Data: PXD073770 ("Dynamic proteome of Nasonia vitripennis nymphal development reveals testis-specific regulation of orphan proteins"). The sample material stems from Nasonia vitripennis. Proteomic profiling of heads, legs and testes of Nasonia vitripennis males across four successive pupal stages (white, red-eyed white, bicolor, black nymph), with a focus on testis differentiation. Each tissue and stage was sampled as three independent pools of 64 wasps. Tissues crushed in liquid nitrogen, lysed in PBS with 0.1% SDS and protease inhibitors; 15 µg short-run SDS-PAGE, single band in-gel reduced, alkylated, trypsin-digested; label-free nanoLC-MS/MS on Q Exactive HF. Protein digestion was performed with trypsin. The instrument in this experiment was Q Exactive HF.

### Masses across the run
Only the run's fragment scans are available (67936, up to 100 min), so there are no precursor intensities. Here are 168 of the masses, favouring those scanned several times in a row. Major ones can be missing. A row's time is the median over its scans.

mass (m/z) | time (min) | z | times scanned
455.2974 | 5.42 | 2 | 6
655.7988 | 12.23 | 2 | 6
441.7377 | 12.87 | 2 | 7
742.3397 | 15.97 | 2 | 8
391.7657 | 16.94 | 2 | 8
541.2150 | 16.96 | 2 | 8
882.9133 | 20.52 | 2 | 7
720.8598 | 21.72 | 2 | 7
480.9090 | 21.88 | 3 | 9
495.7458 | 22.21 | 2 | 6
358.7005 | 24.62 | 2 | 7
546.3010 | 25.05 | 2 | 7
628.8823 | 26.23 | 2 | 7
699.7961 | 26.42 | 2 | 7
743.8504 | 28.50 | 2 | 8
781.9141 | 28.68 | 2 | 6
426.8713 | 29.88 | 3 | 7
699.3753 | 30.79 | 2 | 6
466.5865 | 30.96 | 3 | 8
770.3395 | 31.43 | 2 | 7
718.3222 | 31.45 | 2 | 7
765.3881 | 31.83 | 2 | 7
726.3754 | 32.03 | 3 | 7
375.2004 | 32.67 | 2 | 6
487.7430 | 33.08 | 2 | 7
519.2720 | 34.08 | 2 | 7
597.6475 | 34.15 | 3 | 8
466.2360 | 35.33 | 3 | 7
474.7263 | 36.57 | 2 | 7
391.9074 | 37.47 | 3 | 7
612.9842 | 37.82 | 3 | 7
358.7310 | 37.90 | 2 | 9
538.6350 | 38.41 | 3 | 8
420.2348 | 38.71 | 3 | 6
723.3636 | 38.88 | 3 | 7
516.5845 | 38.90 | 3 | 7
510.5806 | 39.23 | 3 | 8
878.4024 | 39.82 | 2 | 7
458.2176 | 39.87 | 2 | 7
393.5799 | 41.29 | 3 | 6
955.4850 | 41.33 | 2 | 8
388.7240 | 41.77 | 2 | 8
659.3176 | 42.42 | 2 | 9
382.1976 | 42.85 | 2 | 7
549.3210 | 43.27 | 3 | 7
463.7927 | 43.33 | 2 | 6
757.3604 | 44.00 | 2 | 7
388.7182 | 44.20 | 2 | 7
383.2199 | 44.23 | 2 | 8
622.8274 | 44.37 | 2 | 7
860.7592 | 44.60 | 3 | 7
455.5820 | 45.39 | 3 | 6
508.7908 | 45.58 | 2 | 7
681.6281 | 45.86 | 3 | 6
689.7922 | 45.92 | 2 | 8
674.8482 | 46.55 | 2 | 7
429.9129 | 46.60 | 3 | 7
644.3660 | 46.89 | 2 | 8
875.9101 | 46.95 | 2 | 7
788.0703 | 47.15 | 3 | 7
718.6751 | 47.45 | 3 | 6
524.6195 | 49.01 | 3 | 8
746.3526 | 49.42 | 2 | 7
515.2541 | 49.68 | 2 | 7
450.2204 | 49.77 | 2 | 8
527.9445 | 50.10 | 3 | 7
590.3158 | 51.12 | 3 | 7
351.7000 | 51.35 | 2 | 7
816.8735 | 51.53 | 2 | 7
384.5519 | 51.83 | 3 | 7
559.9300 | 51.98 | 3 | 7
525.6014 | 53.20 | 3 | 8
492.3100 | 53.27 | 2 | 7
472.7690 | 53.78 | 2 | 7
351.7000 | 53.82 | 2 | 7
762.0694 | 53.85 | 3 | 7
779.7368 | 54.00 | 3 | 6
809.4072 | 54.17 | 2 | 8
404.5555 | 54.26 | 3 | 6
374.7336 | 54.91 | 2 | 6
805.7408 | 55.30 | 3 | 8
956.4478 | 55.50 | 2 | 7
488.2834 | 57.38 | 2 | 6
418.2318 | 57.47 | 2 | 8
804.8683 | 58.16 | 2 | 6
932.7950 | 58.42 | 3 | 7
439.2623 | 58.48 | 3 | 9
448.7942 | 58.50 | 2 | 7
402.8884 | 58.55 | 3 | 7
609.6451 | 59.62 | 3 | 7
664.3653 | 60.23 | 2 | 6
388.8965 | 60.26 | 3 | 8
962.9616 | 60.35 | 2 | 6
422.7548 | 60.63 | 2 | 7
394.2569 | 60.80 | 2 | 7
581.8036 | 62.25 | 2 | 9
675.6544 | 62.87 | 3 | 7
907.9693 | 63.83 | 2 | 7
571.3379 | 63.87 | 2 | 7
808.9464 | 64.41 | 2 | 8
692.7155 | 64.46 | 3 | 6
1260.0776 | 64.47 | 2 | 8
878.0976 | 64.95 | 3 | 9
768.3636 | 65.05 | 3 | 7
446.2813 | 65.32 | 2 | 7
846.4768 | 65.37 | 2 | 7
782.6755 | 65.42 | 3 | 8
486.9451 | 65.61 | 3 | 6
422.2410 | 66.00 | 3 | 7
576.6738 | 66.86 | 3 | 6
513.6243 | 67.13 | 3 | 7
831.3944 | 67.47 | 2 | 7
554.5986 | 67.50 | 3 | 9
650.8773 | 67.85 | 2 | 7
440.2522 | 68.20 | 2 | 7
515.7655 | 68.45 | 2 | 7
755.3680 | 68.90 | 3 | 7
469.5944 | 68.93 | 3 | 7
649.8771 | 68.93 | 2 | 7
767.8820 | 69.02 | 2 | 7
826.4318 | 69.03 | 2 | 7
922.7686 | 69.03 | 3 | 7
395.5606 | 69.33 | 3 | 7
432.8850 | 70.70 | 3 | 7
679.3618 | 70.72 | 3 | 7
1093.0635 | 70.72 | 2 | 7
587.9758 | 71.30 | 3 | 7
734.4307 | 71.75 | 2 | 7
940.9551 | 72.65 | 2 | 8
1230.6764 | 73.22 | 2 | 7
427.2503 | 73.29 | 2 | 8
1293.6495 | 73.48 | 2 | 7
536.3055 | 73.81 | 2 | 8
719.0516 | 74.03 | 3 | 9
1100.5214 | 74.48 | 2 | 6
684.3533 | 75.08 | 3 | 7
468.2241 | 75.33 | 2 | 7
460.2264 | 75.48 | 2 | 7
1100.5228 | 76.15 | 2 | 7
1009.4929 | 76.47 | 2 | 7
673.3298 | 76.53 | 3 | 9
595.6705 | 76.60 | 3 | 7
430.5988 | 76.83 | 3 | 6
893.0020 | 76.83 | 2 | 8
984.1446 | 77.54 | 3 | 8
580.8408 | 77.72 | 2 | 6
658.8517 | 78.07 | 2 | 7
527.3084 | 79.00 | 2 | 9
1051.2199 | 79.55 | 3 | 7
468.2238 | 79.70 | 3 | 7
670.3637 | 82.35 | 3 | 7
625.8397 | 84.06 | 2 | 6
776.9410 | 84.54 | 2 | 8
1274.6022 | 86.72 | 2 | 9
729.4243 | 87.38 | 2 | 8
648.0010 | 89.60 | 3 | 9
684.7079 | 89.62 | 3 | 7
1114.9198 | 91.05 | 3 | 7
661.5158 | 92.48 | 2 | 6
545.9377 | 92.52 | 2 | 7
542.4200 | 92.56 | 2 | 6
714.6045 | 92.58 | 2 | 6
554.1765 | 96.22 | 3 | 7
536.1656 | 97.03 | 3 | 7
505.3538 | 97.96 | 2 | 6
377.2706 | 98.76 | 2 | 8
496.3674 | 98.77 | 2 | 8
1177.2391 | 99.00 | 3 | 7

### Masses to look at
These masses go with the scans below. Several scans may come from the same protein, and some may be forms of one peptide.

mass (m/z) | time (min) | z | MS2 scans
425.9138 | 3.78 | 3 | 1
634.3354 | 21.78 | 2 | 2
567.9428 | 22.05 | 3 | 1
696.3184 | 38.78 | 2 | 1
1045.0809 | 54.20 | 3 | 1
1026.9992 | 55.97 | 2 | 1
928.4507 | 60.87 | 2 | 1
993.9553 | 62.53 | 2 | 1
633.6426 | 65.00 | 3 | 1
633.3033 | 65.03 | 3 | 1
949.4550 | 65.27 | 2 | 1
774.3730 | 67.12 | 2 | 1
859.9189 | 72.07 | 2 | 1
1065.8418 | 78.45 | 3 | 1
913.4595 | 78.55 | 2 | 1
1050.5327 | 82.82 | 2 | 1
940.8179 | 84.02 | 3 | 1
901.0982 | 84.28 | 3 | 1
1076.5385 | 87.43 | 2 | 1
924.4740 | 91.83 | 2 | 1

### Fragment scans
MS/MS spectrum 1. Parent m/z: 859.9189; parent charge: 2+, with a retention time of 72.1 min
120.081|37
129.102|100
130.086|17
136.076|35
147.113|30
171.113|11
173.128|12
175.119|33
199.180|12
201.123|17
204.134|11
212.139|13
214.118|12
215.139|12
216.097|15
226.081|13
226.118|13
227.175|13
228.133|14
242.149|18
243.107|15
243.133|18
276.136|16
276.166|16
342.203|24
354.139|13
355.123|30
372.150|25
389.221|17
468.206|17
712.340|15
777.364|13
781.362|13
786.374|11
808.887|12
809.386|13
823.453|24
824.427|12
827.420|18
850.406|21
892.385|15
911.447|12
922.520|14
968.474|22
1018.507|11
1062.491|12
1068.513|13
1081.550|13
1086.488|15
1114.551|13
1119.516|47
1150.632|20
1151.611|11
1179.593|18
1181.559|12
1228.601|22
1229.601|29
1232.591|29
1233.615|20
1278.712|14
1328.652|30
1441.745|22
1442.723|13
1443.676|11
Annotation: 120.081 is immonium F | 129.102 is y1-H2O | 130.086 is y1-NH3 | 136.076 is immonium Y | 147.113 is y1 | 201.123 is y2-NH3 | 276.166 is b2 | 777.364 is y12-H2O++ | 786.374 is y12++ | 1018.507 is y8 | 1181.559 is y9 | 1328.652 is y10 | 1443.676 is y11
Ranked matches:
  FKDFYQFTFNYAK (strong, 90%)
Apparently also in the isolation window: QNEILGGIDLTDDEGK (2+, m/z 858.92): 204.134 is y2 | 243.107 is b2 | 372.150 is b3 | 892.385 is y8 | 1062.491 is y10 | 1119.516 is y11 | 1232.591 is y12

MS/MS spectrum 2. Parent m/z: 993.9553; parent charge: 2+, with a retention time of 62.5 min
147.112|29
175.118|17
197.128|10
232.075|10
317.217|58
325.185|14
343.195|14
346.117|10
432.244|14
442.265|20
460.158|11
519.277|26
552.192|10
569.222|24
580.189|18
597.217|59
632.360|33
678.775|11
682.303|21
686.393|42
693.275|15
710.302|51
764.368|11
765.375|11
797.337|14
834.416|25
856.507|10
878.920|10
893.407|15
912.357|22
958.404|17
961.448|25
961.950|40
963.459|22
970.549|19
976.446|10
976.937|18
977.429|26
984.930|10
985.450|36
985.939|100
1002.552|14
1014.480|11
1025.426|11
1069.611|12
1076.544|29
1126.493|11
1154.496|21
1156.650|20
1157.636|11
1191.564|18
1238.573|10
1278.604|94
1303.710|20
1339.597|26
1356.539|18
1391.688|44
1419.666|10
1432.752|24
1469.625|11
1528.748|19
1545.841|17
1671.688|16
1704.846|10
Annotation: nothing assigned
Ranked matches: not identified
A peptide near this m/z would explain some peaks: C(cam)ANNHISDLESDLSDGLK (2+, m/z 994.45): 147.112 is y1 | 232.075 is b2 | 317.217 is y3 | 346.117 is b3 | 432.244 is y4 | 460.158 is b4 | 519.277 is y5 | 597.217 is b5 | 632.360 is y6 | 710.302 is b6 | 797.337 is b7 | 834.416 is y8 | 912.357 is b8 | 963.459 is y9 | 1076.544 is y10 | 1154.496 is b10 | 1278.604 is y12 | 1391.688 is y13 | 1469.625 is b13 | 1528.748 is y14 | 1671.688 is b15

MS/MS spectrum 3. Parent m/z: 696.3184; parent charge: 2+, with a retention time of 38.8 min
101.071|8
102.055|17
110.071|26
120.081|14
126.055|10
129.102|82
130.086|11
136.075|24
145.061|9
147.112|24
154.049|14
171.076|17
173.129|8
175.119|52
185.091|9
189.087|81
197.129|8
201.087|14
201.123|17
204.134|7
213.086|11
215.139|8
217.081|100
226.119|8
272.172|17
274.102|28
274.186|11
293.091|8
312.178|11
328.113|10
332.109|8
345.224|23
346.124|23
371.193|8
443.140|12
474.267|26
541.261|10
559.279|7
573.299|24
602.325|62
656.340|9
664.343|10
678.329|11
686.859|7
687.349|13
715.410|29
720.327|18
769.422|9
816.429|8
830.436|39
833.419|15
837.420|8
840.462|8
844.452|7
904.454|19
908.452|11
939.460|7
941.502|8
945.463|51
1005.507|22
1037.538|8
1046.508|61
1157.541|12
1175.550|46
Annotation: 101.071 is immonium Q | 102.055 is immonium E | 175.119 is y1 | 189.087 is a2 | 201.087 is internal-EA | 217.081 is b2 | 274.186 is y2 | 328.113 is b3-H2O | 332.109 is internal-TDD | 345.224 is y3 | 346.124 is b3 | 371.193 is internal-IQE | 474.267 is y4 | 602.325 is y5 | 715.410 is y6 | 830.436 is y7 | 945.463 is y8 | 1046.508 is y9 | 1157.541 is y10-H2O | 1175.550 is y10
Ranked matches:
  SEETDDIQEAVR (very strong, 99%)

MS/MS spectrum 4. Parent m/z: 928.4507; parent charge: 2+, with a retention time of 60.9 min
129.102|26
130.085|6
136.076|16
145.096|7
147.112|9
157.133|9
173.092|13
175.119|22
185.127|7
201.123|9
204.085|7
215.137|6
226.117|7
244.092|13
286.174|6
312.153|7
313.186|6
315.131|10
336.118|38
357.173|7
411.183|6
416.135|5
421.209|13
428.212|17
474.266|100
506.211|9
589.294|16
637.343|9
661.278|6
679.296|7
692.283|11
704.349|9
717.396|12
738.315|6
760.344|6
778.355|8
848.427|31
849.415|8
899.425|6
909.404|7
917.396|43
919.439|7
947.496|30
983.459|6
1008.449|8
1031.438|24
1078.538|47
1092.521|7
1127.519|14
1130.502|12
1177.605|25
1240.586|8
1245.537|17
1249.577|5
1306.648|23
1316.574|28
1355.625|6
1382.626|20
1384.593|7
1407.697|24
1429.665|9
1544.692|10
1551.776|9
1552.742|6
Annotation: 136.076 is immonium Y | 175.119 is y1 | 215.137 is internal-IT | 336.118 is b3 | 474.266 is y4 | 589.294 is y5 | 661.278 is b6-H2O | 679.296 is b6 | 704.349 is y12++ | 717.396 is y6 | 760.344 is b7-H2O | 778.355 is b7 | 848.427 is y7 | 909.404 is b8 | 919.439 is precursor-H2O++ | 947.496 is y8 | 1078.538 is y9 | 1177.605 is y10 | 1306.648 is y11 | 1382.626 is b12 | 1407.697 is y12
Ranked matches:
  YGDITEVMVMKDPTTR (very strong, 99%)

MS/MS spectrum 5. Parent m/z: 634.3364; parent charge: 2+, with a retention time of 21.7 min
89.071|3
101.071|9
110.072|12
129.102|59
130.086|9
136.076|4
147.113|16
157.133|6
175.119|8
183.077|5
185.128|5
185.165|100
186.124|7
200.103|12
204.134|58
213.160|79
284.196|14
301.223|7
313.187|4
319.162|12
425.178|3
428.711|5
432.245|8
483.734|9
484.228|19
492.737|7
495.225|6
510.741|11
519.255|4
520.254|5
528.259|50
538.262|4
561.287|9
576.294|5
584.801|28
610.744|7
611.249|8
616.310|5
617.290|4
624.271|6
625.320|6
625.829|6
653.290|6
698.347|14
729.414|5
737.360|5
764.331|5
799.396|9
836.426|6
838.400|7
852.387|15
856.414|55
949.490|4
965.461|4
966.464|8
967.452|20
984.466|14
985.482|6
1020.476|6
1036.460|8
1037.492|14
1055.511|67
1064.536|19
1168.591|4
Annotation: 101.071 is immonium Q | 110.072 is immonium H | 129.102 is y1-H2O | 130.086 is y1-NH3 | 147.113 is y1 | 157.133 is internal-LA-CO | 185.128 is internal-LA | 185.165 is a2 | 186.124 is y2-H2O | 200.103 is internal-AQ | 204.134 is y2 | 213.160 is b2 | 284.196 is b3 | 313.187 is internal-LAQ | 319.162 is y3 | 425.178 is internal-GTHE | 428.711 is y8++ | 432.245 is y4 | 483.734 is y9-H2O++ | 484.228 is y9-NH3++ | 492.737 is y9++ | 519.255 is y10-H2O++ | 528.259 is y10++ | 561.287 is y5 | 584.801 is y11++ | 698.347 is y6 | 799.396 is y7 | 836.426 is b8 | 838.400 is y8-H2O | 856.414 is y8 | 966.464 is y9-H2O | 967.452 is y9-NH3 | 984.466 is y9 | 1037.492 is y10-H2O | 1055.511 is y10 | 1064.536 is b10 | 1168.591 is y11
Ranked matches:
  VLAQGTHELDGK (very strong, 99%)

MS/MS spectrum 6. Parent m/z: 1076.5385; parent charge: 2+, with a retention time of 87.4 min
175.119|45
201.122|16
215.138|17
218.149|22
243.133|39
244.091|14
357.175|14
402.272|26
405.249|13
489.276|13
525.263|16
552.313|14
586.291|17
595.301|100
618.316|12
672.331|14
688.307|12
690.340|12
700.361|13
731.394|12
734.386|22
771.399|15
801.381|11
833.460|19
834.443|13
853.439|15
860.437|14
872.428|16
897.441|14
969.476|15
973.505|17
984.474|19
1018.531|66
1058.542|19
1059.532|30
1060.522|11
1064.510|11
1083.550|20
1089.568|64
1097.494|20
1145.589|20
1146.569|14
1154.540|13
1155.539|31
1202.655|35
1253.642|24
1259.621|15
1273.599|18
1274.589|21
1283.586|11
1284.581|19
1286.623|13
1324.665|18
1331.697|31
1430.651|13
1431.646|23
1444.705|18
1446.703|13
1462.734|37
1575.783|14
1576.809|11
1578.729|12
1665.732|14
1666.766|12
Annotation: 201.122 is y2-NH3 | 218.149 is y2 | 357.175 is internal-DQL | 402.272 is y4 | 672.331 is b6-H2O | 690.340 is b6 | 833.460 is y8 | 1018.531 is y10 | 1089.568 is y11 | 1202.655 is y12 | 1331.697 is y13 | 1444.705 is y14-H2O | 1462.734 is y14
Ranked matches:
  FSVDQLMELAGQSC(cam)AIAIAK (strong, 90%)

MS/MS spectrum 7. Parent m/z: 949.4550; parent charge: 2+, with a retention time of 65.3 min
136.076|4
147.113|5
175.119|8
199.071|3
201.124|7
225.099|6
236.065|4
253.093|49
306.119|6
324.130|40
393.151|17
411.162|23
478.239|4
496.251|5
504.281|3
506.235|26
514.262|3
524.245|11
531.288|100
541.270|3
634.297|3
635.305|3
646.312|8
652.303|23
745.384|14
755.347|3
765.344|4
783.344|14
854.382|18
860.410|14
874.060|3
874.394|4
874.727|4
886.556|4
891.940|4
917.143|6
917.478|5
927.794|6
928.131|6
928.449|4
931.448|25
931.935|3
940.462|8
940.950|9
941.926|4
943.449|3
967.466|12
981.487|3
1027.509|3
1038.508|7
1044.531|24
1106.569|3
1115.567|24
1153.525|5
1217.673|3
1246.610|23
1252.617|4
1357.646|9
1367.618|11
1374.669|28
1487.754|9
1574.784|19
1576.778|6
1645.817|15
Annotation: 175.119 is y1 | 201.124 is internal-SI | 225.099 is a2 | 253.093 is b2 | 306.119 is b3-H2O | 324.130 is b3 | 393.151 is b4-H2O | 411.162 is b4 | 496.251 is a5 | 506.235 is b5-H2O | 514.262 is y5-NH3 | 524.245 is b5 | 531.288 is y5 | 634.297 is b6-H2O | 646.312 is y6 | 652.303 is b6 | 745.384 is y7 | 755.347 is a7 | 783.344 is b7 | 854.382 is b8 | 860.410 is y8 | 891.940 is y17++ | 931.448 is y9 | 940.950 is precursor-NH3++ | 967.466 is b9 | 1027.509 is y10-NH3 | 1038.508 is b10 | 1044.531 is y10 | 1115.567 is y11 | 1153.525 is b11 | 1246.610 is y12 | 1357.646 is y13-NH3 | 1367.618 is b13 | 1374.669 is y13 | 1487.754 is y14 | 1574.784 is y15 | 1645.817 is y16
Ranked matches:
  DHASIQMALADVDPTTGR (very strong, 99%)

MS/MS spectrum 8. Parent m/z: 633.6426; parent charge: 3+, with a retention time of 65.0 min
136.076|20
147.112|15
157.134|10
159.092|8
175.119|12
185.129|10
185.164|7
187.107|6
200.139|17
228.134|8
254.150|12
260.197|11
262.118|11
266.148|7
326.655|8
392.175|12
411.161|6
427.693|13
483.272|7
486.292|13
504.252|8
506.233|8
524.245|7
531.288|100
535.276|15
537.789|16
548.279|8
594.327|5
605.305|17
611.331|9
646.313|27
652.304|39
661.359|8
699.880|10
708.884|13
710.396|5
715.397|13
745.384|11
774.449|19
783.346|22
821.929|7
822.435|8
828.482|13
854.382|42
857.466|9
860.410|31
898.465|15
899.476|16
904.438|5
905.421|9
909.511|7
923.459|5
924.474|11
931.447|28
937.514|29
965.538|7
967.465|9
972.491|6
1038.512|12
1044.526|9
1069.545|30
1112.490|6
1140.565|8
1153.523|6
Annotation: 157.134 is internal-AL-CO | 175.119 is y1 | 185.129 is internal-AL | 266.148 is y5++ | 326.655 is b6++ | 392.175 is b7++ | 411.161 is b4 | 427.693 is b8++ | 506.233 is b5-H2O | 524.245 is b5 | 531.288 is y5 | 646.313 is y6 | 652.304 is b6 | 745.384 is y7 | 783.346 is b7 | 854.382 is b8 | 860.410 is y8 | 931.447 is y9 | 967.465 is b9 | 1038.512 is b10 | 1044.526 is y10 | 1153.523 is b11
Ranked matches:
  DHASIQMALADVDPTTGR at M+1 (very strong, 99%)

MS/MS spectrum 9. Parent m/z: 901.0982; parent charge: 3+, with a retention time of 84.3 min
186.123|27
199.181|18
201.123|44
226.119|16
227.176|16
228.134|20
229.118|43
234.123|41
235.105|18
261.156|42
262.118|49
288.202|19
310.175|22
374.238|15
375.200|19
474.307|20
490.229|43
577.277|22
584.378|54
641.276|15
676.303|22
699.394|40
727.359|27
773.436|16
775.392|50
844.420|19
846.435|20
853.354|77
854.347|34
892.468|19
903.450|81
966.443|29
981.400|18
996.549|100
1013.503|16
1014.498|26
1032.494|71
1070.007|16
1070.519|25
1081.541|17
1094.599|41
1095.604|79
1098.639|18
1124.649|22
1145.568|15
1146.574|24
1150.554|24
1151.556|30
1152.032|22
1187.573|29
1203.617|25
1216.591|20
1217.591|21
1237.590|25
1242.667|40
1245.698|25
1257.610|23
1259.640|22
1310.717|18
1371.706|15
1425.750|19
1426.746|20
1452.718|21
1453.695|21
Annotation: 310.175 is y2 | 641.276 is y5 | 853.354 is y7 | 966.443 is y8 | 1070.007 is y18++ | 1150.554 is y10 | 1151.556 is y19++ | 1237.590 is y11
Ranked matches:
  GLNNYEFILDFHSAIIPDESDYK at M+1 (weak, 60%)
  GLN(deam)NYEFILDFHSAIIPDESDYK (very weak, 15%)
  GLNN(deam)YEFILDFHSAIIPDESDYK (very weak, 10%)
Either deamidation, or the instrument picked a heavier isotope.

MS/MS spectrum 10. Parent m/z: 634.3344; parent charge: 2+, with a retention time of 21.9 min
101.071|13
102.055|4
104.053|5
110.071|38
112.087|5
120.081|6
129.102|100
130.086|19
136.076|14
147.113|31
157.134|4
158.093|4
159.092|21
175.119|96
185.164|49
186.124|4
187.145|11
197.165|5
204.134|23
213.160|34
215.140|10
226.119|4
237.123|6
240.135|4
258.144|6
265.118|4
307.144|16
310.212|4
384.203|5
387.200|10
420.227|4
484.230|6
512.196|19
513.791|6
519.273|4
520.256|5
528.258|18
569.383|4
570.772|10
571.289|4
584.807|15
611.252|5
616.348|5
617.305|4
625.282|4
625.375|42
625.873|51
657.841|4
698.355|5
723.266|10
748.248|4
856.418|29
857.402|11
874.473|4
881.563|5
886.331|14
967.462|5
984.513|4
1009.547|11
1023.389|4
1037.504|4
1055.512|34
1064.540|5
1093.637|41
Same precursor as scan 5 and at about the same time. Shared peaks include scan 5's b10, y1, y2, y6, y8, y10, y10++ and y11++.
Annotation: 101.071 is immonium Q | 102.055 is immonium E | 110.071 is immonium H | 129.102 is y1-H2O | 130.086 is y1-NH3 | 147.113 is y1 | 185.164 is a2 | 186.124 is y2-H2O | 204.134 is y2 | 213.160 is b2 | 484.230 is y9-NH3++ | 528.258 is y10++ | 584.807 is y11++ | 698.355 is y6 | 856.418 is y8 | 967.462 is y9-NH3 | 1037.504 is y10-H2O | 1055.512 is y10 | 1064.540 is b10
Ranked matches:
  VLAQGTHELDGK (very strong, 99%)

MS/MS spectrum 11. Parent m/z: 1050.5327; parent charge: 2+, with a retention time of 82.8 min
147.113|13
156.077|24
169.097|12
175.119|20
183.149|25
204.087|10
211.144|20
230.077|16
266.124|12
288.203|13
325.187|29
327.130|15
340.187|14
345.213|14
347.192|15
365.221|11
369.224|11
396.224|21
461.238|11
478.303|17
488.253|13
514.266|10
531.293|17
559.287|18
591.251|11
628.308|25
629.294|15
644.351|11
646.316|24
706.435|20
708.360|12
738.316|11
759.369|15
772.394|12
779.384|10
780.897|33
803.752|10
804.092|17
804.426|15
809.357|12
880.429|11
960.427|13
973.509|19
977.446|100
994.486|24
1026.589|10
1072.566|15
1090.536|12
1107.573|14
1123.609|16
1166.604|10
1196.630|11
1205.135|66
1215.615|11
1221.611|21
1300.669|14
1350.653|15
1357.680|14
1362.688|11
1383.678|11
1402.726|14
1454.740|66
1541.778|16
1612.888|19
Annotation: 156.077 is y1 | 169.097 is b2 | 325.187 is internal-PLN | 365.221 is internal-PGPL | 396.224 is b4 | 478.303 is internal-PGPLI | 488.253 is internal-PLNY | 531.293 is a5 | 559.287 is b5 | 591.251 is y5 | 628.308 is b6-H2O | 629.294 is b6-NH3 | 646.316 is b6 | 738.316 is y6 | 809.357 is y7 | 960.427 is y9-NH3 | 977.446 is y9 | 1090.536 is y10 | 1123.609 is b11 | 1300.669 is y12 | 1357.680 is y13 | 1454.740 is y14 | 1541.778 is y15
Ranked matches:
  APLNYSPGPLIPAAFTNGYH (very strong, 99%)

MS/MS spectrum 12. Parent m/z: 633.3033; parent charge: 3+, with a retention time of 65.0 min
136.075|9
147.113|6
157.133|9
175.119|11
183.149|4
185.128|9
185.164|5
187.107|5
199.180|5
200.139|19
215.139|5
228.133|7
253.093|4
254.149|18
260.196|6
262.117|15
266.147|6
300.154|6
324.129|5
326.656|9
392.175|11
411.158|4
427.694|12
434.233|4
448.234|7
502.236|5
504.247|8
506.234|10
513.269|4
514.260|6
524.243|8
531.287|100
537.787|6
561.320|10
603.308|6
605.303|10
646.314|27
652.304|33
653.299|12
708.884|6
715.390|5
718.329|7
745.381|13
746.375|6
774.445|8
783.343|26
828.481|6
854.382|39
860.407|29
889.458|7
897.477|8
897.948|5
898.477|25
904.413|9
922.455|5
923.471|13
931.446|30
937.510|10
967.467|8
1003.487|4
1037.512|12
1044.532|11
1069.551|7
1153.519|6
Same neutral mass as scan 7, in a different charge state and at about the same time. The peaks in common include scan 7's b11, y1, y5, y6, y7, y8, y9 and y10.
Annotation: 157.133 is internal-AL-CO | 175.119 is y1 | 185.128 is internal-AL | 253.093 is b2 | 266.147 is y5++ | 300.154 is internal-LAD | 324.129 is b3 | 326.656 is b6++ | 392.175 is b7++ | 411.158 is b4 | 427.694 is b8++ | 434.233 is y4 | 506.234 is b5-H2O | 514.260 is y5-NH3 | 524.243 is b5 | 531.287 is y5 | 646.314 is y6 | 652.304 is b6 | 745.381 is y7 | 783.343 is b7 | 854.382 is b8 | 860.407 is y8 | 931.446 is y9 | 967.467 is b9 | 1044.532 is y10 | 1153.519 is b11
Ranked matches:
  DHASIQMALADVDPTTGR (strong, 90%)

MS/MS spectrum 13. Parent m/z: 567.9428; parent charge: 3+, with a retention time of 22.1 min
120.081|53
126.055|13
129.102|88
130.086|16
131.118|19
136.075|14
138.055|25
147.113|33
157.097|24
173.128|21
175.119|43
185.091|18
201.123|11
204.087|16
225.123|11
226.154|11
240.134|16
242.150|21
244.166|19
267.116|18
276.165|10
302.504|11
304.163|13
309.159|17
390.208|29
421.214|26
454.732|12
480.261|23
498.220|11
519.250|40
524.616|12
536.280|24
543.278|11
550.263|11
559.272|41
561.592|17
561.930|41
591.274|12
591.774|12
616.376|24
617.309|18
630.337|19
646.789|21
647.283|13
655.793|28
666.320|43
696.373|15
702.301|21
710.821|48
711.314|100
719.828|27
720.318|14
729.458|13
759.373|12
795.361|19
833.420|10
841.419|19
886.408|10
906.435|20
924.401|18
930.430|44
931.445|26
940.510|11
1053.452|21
Annotation: 136.075 is immonium Y | 175.119 is y1 | 309.159 is y5++ | 480.261 is y4 | 543.278 is y10++ | 561.592 is precursor-H2O+++ | 561.930 is precursor-NH3+++ | 617.309 is y5 | 719.828 is b13-NH3++
Ranked matches:
  QEDDKGNSPLHYAAR at M+1 (very weak, 20%)
  SPPHMYRLHNYMR (very weak, 15%)
  something unlisted (moderate, 65%)
The evidence is split between these peptides.

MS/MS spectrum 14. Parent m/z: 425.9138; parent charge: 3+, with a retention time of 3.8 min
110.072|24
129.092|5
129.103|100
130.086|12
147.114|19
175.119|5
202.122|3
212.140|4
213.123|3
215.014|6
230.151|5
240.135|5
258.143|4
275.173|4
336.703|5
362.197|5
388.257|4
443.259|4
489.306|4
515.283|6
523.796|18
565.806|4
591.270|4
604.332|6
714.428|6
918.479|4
Annotation: nothing assigned
Ranked matches: no confident match

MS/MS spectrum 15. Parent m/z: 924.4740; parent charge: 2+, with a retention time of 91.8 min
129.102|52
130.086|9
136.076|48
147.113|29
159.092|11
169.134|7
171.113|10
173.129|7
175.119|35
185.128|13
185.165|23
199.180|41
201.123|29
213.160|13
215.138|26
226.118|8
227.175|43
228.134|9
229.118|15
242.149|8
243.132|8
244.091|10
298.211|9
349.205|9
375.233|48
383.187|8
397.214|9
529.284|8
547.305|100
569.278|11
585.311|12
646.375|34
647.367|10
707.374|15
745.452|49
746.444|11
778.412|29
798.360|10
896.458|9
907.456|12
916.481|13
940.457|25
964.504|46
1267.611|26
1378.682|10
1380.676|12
Annotation: nothing assigned
Ranked matches: no reliable match

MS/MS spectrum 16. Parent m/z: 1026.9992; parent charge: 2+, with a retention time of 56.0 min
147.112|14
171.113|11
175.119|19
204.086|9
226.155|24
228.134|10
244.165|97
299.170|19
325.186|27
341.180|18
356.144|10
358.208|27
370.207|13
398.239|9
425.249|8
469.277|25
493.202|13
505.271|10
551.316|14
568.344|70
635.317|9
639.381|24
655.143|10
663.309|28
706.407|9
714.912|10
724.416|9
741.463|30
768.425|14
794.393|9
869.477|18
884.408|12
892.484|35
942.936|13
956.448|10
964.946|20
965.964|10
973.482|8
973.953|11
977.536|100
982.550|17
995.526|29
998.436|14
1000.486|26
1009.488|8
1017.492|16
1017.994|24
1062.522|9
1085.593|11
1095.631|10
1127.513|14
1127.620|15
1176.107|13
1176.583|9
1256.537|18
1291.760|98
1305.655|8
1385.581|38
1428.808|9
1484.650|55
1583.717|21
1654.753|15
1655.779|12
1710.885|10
Annotation: nothing assigned
Ranked matches: unassigned

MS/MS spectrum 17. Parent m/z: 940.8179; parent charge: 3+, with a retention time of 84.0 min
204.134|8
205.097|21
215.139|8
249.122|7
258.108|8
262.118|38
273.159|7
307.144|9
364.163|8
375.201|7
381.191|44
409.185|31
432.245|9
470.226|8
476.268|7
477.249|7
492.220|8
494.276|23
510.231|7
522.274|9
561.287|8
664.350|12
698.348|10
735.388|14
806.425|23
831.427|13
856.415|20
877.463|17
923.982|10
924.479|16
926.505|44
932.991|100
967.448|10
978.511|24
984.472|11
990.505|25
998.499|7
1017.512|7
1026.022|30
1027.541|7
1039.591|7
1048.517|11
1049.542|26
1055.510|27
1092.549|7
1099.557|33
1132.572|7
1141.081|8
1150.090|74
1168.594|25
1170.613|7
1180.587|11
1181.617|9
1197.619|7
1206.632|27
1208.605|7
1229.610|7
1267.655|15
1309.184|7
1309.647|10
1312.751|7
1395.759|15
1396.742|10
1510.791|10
Against scan 5, this peptide measures about 1552.77 Da heavier. Recurring here: scan 5's y2, y4, y5, y6, y8, y9, y10 and y11.
Annotation: 204.134 is y2 | 205.097 is b2 | 215.139 is internal-IT | 249.122 is internal-TF | 262.118 is b3 | 381.191 is a4 | 409.185 is b4 | 432.245 is y4 | 470.226 is internal-PASVD | 494.276 is a5 | 522.274 is b5 | 561.287 is y5 | 698.348 is y6 | 856.415 is y8 | 923.982 is y18-H2O++ | 924.479 is y18-NH3++ | 932.991 is y18++ | 967.448 is y9-NH3 | 984.472 is y9 | 990.505 is y19++ | 1017.512 is y20-NH3++ | 1026.022 is y20++ | 1055.510 is y10 | 1099.557 is y21++ | 1141.081 is y22-H2O++ | 1150.090 is y22++ | 1168.594 is y11 | 1197.619 is y23-H2O++ | 1206.632 is y23++ | 1267.655 is y12 | 1395.759 is y13 | 1510.791 is y14
Ranked matches:
  GFGFITFADPASVDKVLAQGTHELDGK (strong, 90%)

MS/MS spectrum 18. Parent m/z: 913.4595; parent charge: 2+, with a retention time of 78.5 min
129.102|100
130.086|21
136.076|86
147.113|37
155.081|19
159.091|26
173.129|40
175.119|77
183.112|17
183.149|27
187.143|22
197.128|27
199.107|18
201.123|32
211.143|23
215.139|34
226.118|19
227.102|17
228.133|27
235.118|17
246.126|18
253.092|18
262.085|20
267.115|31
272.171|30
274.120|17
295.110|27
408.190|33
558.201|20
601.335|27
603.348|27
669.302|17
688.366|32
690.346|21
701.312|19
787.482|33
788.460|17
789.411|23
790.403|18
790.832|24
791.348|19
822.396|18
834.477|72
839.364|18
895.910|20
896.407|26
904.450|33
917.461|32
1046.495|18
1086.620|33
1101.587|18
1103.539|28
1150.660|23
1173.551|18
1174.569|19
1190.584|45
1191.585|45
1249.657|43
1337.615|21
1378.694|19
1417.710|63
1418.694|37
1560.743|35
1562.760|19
Annotation: 159.091 is immonium W | 175.119 is y1 | 228.133 is internal-IGG | 267.115 is a2 | 295.110 is b2 | 408.190 is b3 | 601.335 is y5 | 688.366 is y6 | 789.411 is y7 | 904.450 is precursor-NH3++ | 917.461 is y8 | 1103.539 is y9 | 1173.551 is y10-NH3 | 1190.584 is y10 | 1191.585 is y10 isotope | 1417.710 is y13
Ranked matches:
  M(ox)FIGGLSWQTSPESLR at M+1 (very strong, 99%)

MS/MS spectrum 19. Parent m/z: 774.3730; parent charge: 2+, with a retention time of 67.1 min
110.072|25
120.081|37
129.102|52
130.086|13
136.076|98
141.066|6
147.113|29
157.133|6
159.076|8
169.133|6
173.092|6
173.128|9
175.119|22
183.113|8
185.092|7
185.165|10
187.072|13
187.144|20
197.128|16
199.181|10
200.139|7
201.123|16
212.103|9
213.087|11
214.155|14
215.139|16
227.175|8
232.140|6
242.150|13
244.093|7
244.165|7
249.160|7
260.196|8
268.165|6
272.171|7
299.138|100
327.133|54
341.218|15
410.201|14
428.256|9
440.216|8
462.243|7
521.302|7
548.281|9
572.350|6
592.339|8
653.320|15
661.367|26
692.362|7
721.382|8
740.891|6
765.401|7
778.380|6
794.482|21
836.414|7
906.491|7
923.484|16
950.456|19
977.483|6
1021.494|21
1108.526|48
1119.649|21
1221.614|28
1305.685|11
Annotation: 120.081 is immonium F | 129.102 is y1-H2O | 130.086 is y1-NH3 | 136.076 is immonium Y | 141.066 is internal-SA-H2O | 147.113 is y1 | 159.076 is internal-SA | 173.128 is internal-LS-CO | 183.113 is internal-LS-H2O | 201.123 is internal-LS | 260.196 is y2 | 299.138 is a2 | 327.133 is b2 | 410.201 is y7-NH3++ | 440.216 is b3 | 521.302 is y4 | 592.339 is y5 | 721.382 is y6 | 836.414 is y7 | 950.456 is y8 | 1021.494 is y9 | 1108.526 is y10 | 1221.614 is y11
Ranked matches:
  YYLSANDEANFLK (very strong, 99%)

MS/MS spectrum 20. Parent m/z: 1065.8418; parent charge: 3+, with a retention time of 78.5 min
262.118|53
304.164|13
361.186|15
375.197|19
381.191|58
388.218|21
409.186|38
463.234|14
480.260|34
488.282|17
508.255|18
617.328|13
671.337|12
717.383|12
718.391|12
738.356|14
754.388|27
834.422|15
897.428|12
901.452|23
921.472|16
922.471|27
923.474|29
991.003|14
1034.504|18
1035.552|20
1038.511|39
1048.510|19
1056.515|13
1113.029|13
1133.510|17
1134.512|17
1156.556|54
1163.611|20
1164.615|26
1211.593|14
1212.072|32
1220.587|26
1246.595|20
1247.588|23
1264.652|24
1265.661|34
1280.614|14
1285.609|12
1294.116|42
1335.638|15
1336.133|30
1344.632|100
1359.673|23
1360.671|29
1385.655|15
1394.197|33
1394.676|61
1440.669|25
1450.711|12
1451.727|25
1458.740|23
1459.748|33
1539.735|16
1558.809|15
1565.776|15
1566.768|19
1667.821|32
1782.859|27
Annotation: 262.118 is b3 | 304.164 is internal-GFV | 375.197 is y3 | 381.191 is a4 | 409.186 is b4 | 480.260 is a5 | 488.282 is y4 | 508.255 is b5 | 617.328 is y5 | 738.356 is b7-H2O | 754.388 is y6 | 834.422 is y13++ | 901.452 is y7 | 991.003 is y16++ | 1038.511 is y8 | 1048.510 is y17++ | 1113.029 is y18++ | 1156.556 is y19++ | 1211.593 is y20-H2O++ | 1212.072 is y20-NH3++ | 1220.587 is y20++ | 1280.614 is y10 | 1285.609 is y21-NH3++ | 1294.116 is y21++ | 1335.638 is y22-H2O++ | 1336.133 is y22-NH3++ | 1344.632 is y22++ | 1385.655 is y23-NH3++ | 1394.197 is y23++ | 1440.669 is y11 | 1539.735 is y12 | 1667.821 is y13 | 1782.859 is y14
Ranked matches:
  GFGFVTFQSEDVVDKVC(cam)EIHFHEINNK (very strong, 99%)

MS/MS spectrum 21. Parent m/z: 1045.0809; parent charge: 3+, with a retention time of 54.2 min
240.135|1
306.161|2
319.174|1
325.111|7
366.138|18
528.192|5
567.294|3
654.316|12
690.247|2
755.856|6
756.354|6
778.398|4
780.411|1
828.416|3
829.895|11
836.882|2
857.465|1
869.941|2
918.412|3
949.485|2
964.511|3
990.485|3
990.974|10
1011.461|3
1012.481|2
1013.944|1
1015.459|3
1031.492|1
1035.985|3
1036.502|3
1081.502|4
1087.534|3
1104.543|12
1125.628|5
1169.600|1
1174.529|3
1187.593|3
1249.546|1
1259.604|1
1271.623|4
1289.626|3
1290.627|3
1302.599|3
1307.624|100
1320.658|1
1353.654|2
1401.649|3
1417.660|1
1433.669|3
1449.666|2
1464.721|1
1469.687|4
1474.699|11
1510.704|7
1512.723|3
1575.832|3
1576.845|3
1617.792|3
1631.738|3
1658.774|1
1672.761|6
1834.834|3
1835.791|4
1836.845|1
Annotation: nothing assigned
Ranked matches: no confident match

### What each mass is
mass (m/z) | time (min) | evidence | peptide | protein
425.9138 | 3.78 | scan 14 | no label | -
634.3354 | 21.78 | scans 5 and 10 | VLAQGTHELDGK | RRM domain-containing protein (A0A7M7IPD0)
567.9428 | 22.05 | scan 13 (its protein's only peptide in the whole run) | QEDDKGNSPLHYAAR at M+1 (only a guess) | Ion transport domain-containing protein (A0A7M7Q9A6), if the peptide is right (rests on one peptide)
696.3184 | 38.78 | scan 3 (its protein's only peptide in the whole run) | SEETDDIQEAVR | Very-long-chain (3R)-3-hydroxyacyl-CoA dehydratase (A0A7M7R153) (rests on one peptide)
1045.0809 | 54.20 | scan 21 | no label | -
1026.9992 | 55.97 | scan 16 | no label | -
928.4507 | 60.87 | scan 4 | YGDITEVMVMKDPTTR | RRM domain-containing protein (A0A7M7IPD0)
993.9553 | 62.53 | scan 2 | no label | -
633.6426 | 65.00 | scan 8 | DHASIQMALADVDPTTGR at M+1 | Small ribosomal subunit protein eS21 (A0A7M7IPR2)
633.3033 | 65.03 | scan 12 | DHASIQMALADVDPTTGR | Small ribosomal subunit protein eS21 (A0A7M7IPR2)
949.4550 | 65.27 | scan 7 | DHASIQMALADVDPTTGR | Small ribosomal subunit protein eS21 (A0A7M7IPR2)
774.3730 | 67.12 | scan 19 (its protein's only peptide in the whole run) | YYLSANDEANFLK | Ion transport domain-containing protein (A0A7M7Q9A6) (rests on one peptide)
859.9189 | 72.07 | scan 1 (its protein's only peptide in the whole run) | FKDFYQFTFNYAK | Defective in cullin neddylation protein (A0A7M7G708) (rests on one peptide)
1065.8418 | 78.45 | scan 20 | GFGFVTFQSEDVVDKVC(cam)EIHFHEINNK | RRM domain-containing protein (A0A7M7IPD0)
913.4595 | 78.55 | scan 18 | M(ox)FIGGLSWQTSPESLR at M+1 | RRM domain-containing protein (A0A7M7IPD0)
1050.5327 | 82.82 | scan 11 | APLNYSPGPLIPAAFTNGYH | RRM domain-containing protein (A0A7M7IPD0)
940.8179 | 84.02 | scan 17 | GFGFITFADPASVDKVLAQGTHELDGK | RRM domain-containing protein (A0A7M7IPD0)
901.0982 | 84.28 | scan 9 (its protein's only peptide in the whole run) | GLNNYEFILDFHSAIIPDESDYK at M+1 (uncertain) | Very-long-chain (3R)-3-hydroxyacyl-CoA dehydratase (A0A7M7R153) (rests on one peptide)
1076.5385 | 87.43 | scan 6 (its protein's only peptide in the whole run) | FSVDQLMELAGQSC(cam)AIAIAK | NAD(P)H-hydrate epimerase (A0A7M7LJC4) (rests on one peptide)
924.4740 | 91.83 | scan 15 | no label | -

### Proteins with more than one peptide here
- Scans 3 and 9: 2 peptides of Very-long-chain (3R)-3-hydroxyacyl-CoA dehydratase (A0A7M7R153). These scans cover residues 49-71 and 111-122 of its 364 residues.
- Scans 4, 5, 10, 11, 17, 18 and 20: 6 peptides of RRM domain-containing protein (A0A7M7IPD0). These scans cover residues 24-39, 45-60, 84-110, 173-199 and 405-424 of its 424 residues.